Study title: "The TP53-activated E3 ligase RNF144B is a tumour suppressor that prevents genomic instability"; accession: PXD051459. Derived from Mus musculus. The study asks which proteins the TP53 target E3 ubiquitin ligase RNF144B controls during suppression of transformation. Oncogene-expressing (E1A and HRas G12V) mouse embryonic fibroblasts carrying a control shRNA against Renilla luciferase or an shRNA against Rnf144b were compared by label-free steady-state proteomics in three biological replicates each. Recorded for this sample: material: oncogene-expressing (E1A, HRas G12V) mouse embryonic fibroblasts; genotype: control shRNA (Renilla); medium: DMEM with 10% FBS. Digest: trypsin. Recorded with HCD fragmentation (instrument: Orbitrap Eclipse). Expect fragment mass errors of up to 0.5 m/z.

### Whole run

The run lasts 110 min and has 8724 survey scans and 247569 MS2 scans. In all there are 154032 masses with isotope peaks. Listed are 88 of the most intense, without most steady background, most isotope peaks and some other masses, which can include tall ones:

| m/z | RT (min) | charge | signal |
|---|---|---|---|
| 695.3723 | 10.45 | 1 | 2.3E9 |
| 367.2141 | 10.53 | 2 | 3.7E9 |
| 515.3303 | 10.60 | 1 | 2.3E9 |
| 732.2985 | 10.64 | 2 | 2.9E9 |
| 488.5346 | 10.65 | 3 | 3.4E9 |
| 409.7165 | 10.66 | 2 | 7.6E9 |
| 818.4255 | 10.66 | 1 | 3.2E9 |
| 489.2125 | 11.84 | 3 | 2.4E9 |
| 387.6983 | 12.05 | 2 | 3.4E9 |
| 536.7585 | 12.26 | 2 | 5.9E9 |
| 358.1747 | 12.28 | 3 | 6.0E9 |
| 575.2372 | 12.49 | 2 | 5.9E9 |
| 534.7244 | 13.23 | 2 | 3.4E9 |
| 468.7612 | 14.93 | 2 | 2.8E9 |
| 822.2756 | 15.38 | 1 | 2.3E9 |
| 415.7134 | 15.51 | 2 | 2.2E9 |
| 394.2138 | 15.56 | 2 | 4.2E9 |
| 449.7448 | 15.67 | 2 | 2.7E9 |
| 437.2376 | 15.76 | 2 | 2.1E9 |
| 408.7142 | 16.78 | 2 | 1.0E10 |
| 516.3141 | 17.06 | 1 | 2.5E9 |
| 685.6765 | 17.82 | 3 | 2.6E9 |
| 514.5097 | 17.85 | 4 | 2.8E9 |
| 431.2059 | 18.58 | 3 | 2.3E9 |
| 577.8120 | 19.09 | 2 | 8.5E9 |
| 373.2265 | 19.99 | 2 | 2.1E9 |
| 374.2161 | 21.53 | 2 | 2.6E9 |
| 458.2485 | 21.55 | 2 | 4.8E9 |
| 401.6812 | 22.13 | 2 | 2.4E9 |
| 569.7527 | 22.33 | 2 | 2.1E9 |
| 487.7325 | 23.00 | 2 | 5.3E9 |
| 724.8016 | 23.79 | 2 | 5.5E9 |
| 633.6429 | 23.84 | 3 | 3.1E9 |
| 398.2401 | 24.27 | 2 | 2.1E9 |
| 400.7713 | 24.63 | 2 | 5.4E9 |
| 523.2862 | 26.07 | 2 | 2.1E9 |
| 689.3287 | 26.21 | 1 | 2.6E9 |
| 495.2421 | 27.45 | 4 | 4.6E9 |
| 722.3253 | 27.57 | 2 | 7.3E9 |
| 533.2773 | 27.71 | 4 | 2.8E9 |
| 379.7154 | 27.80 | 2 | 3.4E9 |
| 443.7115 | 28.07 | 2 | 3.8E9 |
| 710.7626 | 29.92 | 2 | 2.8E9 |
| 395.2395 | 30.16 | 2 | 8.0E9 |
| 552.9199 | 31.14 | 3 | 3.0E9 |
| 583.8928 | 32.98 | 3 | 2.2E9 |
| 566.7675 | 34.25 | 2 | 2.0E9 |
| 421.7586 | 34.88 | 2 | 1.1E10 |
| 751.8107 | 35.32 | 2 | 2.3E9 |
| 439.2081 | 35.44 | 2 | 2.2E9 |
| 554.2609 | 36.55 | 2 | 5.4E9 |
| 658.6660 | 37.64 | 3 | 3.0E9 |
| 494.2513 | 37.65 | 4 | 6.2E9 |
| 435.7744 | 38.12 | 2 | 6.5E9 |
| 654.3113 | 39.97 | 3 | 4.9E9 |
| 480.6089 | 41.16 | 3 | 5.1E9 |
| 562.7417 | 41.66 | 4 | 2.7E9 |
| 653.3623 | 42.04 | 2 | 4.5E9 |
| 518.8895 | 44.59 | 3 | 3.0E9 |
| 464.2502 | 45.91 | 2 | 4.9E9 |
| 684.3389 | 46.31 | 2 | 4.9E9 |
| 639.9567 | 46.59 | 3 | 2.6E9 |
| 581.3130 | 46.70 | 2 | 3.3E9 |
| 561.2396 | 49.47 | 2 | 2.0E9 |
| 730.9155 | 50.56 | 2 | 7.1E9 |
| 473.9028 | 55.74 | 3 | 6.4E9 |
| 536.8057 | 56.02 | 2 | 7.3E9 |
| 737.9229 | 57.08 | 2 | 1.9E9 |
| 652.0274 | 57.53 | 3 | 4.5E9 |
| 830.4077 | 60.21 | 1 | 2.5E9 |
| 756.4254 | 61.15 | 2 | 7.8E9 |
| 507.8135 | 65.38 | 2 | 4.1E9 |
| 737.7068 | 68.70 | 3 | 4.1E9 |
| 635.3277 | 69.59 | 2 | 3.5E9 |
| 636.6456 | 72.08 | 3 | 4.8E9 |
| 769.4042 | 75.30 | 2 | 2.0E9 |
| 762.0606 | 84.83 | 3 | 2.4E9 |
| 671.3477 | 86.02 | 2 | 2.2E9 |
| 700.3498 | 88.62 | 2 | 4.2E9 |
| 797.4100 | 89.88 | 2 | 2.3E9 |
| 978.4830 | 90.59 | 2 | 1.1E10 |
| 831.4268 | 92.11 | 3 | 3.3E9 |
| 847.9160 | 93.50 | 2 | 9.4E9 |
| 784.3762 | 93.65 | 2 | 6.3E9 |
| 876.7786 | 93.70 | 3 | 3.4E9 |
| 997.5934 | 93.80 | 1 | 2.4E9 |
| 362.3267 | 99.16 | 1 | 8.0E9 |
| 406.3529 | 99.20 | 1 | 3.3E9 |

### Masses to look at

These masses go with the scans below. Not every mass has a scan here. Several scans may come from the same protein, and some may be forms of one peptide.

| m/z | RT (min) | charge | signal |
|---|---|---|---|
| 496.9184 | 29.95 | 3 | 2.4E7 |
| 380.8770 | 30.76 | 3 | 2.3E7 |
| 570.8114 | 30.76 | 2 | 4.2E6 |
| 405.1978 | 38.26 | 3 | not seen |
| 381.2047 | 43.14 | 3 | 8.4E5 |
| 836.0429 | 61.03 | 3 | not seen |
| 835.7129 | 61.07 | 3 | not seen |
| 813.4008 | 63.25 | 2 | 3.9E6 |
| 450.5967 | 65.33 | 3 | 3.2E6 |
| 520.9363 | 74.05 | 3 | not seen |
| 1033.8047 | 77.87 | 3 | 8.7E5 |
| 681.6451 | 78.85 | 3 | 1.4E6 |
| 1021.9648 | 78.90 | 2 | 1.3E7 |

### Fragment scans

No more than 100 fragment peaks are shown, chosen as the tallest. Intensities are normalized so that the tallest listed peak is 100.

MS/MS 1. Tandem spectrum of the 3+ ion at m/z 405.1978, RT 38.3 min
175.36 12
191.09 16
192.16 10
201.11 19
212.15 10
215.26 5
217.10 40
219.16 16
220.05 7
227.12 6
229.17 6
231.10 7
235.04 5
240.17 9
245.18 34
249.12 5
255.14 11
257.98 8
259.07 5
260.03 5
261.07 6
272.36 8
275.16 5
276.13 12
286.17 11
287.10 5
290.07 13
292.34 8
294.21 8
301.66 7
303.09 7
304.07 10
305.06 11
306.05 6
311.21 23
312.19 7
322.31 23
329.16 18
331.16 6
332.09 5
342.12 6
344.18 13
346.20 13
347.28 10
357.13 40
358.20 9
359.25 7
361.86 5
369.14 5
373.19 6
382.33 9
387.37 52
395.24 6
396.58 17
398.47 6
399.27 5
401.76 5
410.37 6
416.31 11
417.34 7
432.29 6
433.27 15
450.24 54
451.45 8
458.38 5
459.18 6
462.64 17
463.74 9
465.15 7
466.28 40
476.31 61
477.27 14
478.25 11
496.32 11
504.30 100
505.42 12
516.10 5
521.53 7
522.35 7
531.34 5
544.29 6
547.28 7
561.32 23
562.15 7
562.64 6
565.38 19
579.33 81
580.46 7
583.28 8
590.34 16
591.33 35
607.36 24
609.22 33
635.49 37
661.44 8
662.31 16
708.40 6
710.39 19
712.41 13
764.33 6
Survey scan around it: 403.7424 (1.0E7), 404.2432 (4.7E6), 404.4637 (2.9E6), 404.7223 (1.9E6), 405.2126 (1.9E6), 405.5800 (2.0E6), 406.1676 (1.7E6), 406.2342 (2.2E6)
Marked peaks: 286.17 -> b2; 322.31 -> y2; 357.13 -> b3; 358.20 -> b3 iso1; 432.29 -> y3-H2O; 433.27 -> y3-NH3; 450.24 -> y3; 504.30 -> b4; 505.42 -> b4 iso1; 579.33 -> y4; 580.46 -> y4 iso1; 635.49 -> b5; 710.39 -> y5; 764.33 -> b6
First choice: REAFMEQFR
Match probability: 99%

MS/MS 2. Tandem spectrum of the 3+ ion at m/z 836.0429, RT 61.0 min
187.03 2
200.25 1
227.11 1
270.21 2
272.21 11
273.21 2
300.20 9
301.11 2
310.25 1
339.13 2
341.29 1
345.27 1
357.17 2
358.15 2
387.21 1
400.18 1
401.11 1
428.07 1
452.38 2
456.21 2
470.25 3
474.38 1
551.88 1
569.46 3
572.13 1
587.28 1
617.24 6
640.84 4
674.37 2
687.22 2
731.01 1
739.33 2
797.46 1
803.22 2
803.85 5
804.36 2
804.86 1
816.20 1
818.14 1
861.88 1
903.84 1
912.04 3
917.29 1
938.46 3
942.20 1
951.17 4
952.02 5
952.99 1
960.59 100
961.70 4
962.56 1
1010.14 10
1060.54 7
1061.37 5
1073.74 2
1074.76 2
Marked peaks: 272.21 -> y2 or a2; 300.20 -> b2; 470.25 -> b4-H2O; 569.46 -> b5-H2O; 617.24 -> y10^2; 640.84 -> y16^3; 803.85 -> y13^2; 912.04 -> y15^2; 960.59 -> y16^2; 1010.14 -> y17^2; 1060.54 -> y18^2
First choice: IWSTVPTDEEDEMEEATN(deam)RPR
Match probability: 85%

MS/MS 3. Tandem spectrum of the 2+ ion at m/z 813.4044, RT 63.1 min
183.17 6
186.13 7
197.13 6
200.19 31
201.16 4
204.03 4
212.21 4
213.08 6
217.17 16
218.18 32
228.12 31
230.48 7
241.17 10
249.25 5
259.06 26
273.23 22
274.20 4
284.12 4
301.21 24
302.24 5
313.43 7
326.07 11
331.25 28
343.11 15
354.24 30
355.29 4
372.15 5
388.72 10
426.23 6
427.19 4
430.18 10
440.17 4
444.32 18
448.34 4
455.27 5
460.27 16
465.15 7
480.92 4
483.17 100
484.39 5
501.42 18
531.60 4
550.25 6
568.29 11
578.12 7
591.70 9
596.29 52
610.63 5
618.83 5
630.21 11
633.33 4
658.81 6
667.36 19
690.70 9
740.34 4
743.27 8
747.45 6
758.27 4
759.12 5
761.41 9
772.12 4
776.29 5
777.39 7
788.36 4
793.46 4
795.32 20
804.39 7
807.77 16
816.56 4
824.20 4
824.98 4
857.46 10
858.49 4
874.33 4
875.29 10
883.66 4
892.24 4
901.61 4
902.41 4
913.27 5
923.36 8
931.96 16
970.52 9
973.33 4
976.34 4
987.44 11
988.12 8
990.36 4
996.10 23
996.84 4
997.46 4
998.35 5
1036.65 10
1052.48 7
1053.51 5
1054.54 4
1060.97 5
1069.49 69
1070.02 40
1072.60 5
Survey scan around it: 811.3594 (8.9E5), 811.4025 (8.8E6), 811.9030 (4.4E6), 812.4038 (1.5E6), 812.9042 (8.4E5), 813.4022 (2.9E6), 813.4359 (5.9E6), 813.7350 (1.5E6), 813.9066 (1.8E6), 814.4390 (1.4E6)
Marked peaks: 200.19 -> a2; 218.18 -> y2; 228.12 -> b2; 326.07 -> b3-NH3; 343.11 -> b3; 444.32 -> y4 or b4; 483.17 -> y5-H2O; 501.42 -> y5; 630.21 -> y6; 743.27 -> y7; 857.46 -> y8; 858.49 -> y8 iso1; 970.52 -> y9
First choice: NLDTPDINIEGPEAK
Match probability: 99%

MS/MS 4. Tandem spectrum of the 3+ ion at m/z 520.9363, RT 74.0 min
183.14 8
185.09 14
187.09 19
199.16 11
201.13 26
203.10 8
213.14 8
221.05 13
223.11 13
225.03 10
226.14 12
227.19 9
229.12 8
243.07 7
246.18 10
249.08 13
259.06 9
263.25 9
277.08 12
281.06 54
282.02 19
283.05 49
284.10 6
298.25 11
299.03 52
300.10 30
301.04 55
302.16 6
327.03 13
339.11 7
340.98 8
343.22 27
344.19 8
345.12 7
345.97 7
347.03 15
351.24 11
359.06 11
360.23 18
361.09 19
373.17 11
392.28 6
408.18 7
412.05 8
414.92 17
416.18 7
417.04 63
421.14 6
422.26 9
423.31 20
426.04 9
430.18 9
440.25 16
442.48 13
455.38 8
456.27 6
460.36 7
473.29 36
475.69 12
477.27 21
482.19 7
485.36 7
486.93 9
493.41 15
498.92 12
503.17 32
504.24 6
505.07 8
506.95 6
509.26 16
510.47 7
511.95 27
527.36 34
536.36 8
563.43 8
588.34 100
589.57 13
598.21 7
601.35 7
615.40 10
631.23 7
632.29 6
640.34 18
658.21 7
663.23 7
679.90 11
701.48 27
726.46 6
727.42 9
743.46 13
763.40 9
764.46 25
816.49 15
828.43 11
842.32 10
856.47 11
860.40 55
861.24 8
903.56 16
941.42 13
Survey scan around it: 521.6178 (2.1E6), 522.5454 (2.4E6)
Marked peaks: 199.16 -> b2; 229.12 -> y2-NH3; 246.18 -> y2; 299.03 -> a3; 343.22 -> y3-NH3; 360.23 -> y3; 373.17 -> b7^2; 440.25 -> b4; 455.38 -> y4-H2O; 473.29 -> y4; 527.36 -> b5; 588.34 -> y5; 601.35 -> b11^2; 640.34 -> b6-H2O; 701.48 -> y6; 816.49 -> y7; 860.40 -> b8; 861.24 -> b8 iso1; 903.56 -> y8
First choice: TPQISMSDIDLNVK
Match probability: 99%

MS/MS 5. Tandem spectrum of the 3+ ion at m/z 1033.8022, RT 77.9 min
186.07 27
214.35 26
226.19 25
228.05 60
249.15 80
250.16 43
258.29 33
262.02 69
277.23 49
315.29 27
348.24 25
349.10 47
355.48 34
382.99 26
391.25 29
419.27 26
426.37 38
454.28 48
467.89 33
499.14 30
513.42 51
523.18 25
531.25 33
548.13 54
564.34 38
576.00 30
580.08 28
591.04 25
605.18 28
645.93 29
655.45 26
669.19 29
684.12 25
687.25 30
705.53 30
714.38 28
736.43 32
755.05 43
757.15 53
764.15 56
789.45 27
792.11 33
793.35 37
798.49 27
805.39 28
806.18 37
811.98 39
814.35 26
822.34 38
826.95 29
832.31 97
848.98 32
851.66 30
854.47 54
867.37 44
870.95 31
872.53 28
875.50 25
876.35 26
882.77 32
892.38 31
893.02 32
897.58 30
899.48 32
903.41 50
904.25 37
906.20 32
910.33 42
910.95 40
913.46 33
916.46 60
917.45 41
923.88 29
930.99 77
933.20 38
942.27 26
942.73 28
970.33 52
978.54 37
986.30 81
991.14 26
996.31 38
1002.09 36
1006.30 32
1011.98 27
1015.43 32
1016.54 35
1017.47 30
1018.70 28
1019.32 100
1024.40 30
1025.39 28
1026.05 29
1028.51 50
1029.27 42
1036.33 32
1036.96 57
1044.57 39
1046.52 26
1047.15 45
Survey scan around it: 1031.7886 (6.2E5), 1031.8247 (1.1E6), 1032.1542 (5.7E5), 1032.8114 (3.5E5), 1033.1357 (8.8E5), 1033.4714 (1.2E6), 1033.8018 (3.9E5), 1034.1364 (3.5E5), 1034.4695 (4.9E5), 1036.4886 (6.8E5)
Marked peaks: none
First choice: no confident match

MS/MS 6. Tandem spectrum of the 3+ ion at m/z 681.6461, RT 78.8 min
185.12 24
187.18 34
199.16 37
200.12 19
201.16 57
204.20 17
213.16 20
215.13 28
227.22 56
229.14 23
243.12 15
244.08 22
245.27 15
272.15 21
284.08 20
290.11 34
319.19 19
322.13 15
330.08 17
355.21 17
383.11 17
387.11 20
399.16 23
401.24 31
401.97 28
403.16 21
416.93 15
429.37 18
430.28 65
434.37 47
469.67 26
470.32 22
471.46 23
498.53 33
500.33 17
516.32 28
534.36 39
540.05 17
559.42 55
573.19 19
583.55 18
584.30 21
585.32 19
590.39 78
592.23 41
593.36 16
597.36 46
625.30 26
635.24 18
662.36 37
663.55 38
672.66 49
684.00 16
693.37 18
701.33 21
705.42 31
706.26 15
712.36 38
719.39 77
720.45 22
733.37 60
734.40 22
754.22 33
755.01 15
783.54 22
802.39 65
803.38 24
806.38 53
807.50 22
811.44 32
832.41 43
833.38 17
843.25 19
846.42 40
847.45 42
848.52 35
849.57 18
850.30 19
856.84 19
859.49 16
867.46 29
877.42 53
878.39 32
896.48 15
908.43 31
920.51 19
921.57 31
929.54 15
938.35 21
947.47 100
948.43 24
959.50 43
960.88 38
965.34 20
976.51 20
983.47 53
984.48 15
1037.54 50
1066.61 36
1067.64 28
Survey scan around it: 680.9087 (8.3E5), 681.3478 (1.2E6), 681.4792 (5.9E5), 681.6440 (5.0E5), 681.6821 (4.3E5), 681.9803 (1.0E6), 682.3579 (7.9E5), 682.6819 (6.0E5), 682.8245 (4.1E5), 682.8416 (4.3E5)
Marked peaks: 204.20 -> y2; 284.08 -> b3; 355.21 -> a4; 416.93 -> y7^2; 430.28 -> y4; 590.39 -> y5; 597.36 -> b6; 701.33 -> y6-H2O; 712.36 -> b7; 719.39 -> y6; 720.45 -> y6 iso1; 811.44 -> b8; 832.41 -> y7; 833.38 -> y7 iso1; 920.51 -> b17^2; 947.47 -> y8; 948.43 -> y8 iso1; 983.47 -> b10; 984.48 -> b10 iso1
First choice: GPEVDVDVGDIDIEC(cam)PEGK
Match probability: 99%

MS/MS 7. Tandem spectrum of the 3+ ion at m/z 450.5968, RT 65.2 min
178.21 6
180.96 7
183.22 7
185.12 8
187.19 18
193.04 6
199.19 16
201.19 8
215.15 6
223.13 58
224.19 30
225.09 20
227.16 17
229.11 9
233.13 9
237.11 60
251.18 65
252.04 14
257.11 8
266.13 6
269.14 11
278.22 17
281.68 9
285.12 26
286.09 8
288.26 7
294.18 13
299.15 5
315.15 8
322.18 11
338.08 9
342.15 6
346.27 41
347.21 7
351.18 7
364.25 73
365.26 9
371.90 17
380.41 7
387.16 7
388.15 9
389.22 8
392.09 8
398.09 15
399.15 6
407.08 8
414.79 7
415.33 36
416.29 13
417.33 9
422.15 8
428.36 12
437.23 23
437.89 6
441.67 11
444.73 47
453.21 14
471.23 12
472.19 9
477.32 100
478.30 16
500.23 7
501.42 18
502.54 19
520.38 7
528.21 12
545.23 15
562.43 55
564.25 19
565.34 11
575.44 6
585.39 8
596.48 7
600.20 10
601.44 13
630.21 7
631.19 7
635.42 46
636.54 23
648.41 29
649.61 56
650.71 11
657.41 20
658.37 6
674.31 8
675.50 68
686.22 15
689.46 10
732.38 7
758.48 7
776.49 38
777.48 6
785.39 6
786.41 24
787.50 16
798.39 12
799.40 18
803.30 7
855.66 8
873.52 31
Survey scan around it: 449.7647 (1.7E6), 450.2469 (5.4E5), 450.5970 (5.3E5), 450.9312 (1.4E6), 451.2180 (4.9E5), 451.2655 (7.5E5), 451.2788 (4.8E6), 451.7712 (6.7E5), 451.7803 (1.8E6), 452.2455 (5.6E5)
Marked peaks: 223.13 -> a2; 251.18 -> b2; 278.22 -> y2; 281.68 -> y4^2; 346.27 -> b3-H2O; 364.25 -> b3; 365.26 -> b3 iso1; 415.33 -> y3; 416.29 -> y3 iso1; 437.23 -> y7^2; 444.73 -> precursor-H2O^3; 477.32 -> b4; 478.30 -> b4 iso1; 562.43 -> y4; 675.50 -> b6 or y5; 758.48 -> y6-H2O; 776.49 -> y6; 777.48 -> y6 iso1; 873.52 -> y7
First choice: HLLIPTLFHMK
Match probability: 99%

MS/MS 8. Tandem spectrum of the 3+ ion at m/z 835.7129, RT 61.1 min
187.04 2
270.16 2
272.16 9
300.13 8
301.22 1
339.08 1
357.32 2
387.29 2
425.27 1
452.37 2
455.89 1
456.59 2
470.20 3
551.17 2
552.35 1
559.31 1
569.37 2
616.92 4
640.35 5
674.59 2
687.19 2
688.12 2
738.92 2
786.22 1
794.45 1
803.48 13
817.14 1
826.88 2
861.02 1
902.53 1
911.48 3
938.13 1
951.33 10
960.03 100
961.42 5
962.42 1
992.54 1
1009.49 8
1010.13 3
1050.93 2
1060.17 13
Compared with scan 2, this peptide measures about 0.99 Da lighter. The peaks in common include that scan's b2, y10^2, y13^2, y16^3 and y18^2.
Marked peaks: 272.16 -> y2; 300.13 -> b2; 470.20 -> b4-H2O; 569.37 -> b5-H2O; 616.92 -> y10^2; 640.35 -> y16^3; 803.48 -> y13^2; 911.48 -> y15^2; 951.33 -> y16-H2O^2 or y16-NH3^2; 960.03 -> y16^2; 1009.49 -> y17^2; 1060.17 -> y18^2
First choice: IWSTVPTDEEDEMEEATNRPR
Match probability: 99%

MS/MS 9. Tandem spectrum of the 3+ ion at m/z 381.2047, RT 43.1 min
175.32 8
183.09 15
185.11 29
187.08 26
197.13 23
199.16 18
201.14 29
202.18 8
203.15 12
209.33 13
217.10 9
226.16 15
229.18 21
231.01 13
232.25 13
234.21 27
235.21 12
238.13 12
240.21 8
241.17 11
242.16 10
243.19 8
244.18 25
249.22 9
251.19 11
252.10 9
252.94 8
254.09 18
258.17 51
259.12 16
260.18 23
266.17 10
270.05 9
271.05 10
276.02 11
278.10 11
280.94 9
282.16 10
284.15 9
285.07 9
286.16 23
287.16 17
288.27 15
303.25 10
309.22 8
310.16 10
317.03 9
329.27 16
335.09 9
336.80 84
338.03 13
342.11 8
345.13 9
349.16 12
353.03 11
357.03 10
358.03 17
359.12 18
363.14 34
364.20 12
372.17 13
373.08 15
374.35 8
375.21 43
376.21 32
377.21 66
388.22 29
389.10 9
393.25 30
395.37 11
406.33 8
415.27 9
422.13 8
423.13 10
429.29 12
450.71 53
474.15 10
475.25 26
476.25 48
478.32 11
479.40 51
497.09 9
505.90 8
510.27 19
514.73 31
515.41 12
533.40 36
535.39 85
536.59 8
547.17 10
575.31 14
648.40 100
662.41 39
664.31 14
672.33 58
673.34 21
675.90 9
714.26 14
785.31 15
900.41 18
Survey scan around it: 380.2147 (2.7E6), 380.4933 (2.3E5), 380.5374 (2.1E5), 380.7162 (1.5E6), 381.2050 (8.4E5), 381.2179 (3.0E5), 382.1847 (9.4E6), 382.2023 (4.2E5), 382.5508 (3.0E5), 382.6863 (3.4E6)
Marked peaks: 185.11 -> b2; 226.16 -> y2-H2O; 244.18 -> y2; 284.15 -> y3-NH3; 336.80 -> y6^2; 375.21 -> precursor-H2O^3; 388.22 -> y4; 389.10 -> y4 iso1; 393.25 -> y7^2; 450.71 -> y8^2; 479.40 -> y9^2; 505.90 -> y10-H2O^2; 514.73 -> y10^2; 535.39 -> y5; 536.59 -> y5 iso1; 672.33 -> y6; 673.34 -> y6 iso1; 900.41 -> y8
First choice: LAGN(deam)LHFSGPK
Match probability: 98%

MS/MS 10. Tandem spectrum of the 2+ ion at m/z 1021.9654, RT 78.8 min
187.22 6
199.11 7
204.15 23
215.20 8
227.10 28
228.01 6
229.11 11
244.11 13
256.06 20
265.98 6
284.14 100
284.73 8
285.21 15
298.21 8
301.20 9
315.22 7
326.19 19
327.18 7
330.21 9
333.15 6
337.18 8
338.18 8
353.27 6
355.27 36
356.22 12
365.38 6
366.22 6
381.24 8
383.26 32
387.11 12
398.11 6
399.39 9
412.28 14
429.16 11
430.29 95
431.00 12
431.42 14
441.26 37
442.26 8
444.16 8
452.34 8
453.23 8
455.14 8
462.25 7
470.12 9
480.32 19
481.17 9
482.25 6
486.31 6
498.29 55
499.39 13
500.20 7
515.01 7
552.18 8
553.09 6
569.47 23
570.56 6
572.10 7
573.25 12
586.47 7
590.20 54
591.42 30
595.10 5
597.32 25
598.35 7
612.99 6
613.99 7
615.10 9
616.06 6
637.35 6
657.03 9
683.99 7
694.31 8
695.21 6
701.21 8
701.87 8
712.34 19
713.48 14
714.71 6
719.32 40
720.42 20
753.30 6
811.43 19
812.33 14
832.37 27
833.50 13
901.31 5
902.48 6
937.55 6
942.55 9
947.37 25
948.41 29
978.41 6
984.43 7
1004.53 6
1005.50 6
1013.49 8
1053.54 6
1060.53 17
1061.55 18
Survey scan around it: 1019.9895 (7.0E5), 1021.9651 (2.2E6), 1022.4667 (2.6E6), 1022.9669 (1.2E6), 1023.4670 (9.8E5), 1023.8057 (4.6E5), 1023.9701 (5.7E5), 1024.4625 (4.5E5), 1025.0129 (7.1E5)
The same neutral mass as scan 6, in a different charge state and at about the same time. Recurring here: scan 6's b7, b8, y2, y4, y5, y6, y7 and y8.
Marked peaks: 187.22 -> y2-NH3; 204.15 -> y2; 256.06 -> a3; 284.14 -> b3; 315.22 -> y3-H2O; 333.15 -> y3; 355.27 -> a4; 383.26 -> b4; 412.28 -> y4-H2O; 430.29 -> y4; 480.32 -> b5-H2O; 498.29 -> b5; 499.39 -> b5 iso1; 573.25 -> y5-NH3; 590.20 -> y5; 597.32 -> b6; 598.35 -> b6 iso1; 694.31 -> b7-H2O; 712.34 -> b7; 719.32 -> y6; 720.42 -> y6 iso1; 811.43 -> b8; 832.37 -> y7; 833.50 -> y7 iso1; 947.37 -> y8; 1060.53 -> y9
First choice: GPEVDVDVGDIDIEC(cam)PEGK
Match probability: 99%

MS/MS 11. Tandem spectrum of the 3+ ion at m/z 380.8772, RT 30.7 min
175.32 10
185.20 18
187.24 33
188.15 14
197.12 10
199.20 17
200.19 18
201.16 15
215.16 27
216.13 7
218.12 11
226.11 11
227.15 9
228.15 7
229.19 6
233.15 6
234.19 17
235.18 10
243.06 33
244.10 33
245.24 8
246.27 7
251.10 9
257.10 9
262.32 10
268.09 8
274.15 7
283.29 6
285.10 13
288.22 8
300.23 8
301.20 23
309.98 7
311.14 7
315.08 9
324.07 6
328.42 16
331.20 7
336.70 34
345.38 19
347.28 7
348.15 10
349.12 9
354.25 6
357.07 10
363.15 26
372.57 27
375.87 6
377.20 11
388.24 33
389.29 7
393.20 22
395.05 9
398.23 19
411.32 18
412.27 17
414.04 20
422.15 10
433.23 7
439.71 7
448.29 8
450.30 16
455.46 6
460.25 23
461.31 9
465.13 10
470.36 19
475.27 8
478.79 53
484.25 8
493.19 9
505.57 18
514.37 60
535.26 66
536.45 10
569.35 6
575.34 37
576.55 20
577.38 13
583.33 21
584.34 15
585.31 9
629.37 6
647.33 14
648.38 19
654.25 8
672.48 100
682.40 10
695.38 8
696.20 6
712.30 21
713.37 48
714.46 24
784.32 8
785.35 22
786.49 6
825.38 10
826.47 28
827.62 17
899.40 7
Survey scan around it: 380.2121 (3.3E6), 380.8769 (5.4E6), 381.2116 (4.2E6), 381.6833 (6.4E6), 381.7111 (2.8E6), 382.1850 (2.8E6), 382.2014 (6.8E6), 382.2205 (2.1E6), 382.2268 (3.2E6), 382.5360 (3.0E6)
Relative to scan 9, the neutral mass is about 0.98 Da lighter. The peaks in common include scan 9's y2, y4, y5, y6, y6^2, y7^2, y8^2 and y10^2.
Marked peaks: 185.20 -> b2; 226.11 -> y2-H2O or b5-H2O^2; 244.10 -> y2; 268.09 -> y5^2; 301.20 -> y3; 336.70 -> y6^2; 377.20 -> b7^2; 388.24 -> y4; 389.29 -> y4 iso1; 393.20 -> y7^2; 450.30 -> y8^2; 478.79 -> y9^2; 514.37 -> y10^2; 535.26 -> y5; 536.45 -> y5 iso1; 672.48 -> y6; 785.35 -> y7; 786.49 -> y7 iso1; 899.40 -> y8
First choice: LAGNLHFSGPK
Match probability: 99%

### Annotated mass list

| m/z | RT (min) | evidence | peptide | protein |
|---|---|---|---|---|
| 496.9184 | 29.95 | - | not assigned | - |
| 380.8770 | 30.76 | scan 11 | LAGNLHFSGPK | Ahnak |
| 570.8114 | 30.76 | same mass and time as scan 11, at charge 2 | LAGNLHFSGPK | Ahnak |
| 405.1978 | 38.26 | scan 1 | REAFMEQFR | Tubg1 |
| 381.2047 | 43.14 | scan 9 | LAGN(deam)LHFSGPK | Ahnak |
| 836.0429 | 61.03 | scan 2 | IWSTVPTDEEDEMEEATN(deam)RPR | Wdr12 |
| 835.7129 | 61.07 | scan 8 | IWSTVPTDEEDEMEEATNRPR | Wdr12 |
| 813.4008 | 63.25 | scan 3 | NLDTPDINIEGPEAK | Ahnak |
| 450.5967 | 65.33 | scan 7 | HLLIPTLFHMK | Ecpas |
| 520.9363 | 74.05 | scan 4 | TPQISMSDIDLNVK | Ahnak |
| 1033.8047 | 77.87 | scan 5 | not assigned | - |
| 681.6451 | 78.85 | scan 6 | GPEVDVDVGDIDIEC(cam)PEGK | Ahnak |
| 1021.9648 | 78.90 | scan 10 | GPEVDVDVGDIDIEC(cam)PEGK | Ahnak |

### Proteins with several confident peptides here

- Scans 3, 4, 6, 9, 10 and 11: 4 peptides of AHNAK nucleoprotein (Ahnak, E9Q616). These scans cover residues 1729-1747, 4294-4307, 4947-4961 and 5386-5396 of its 5656 residues.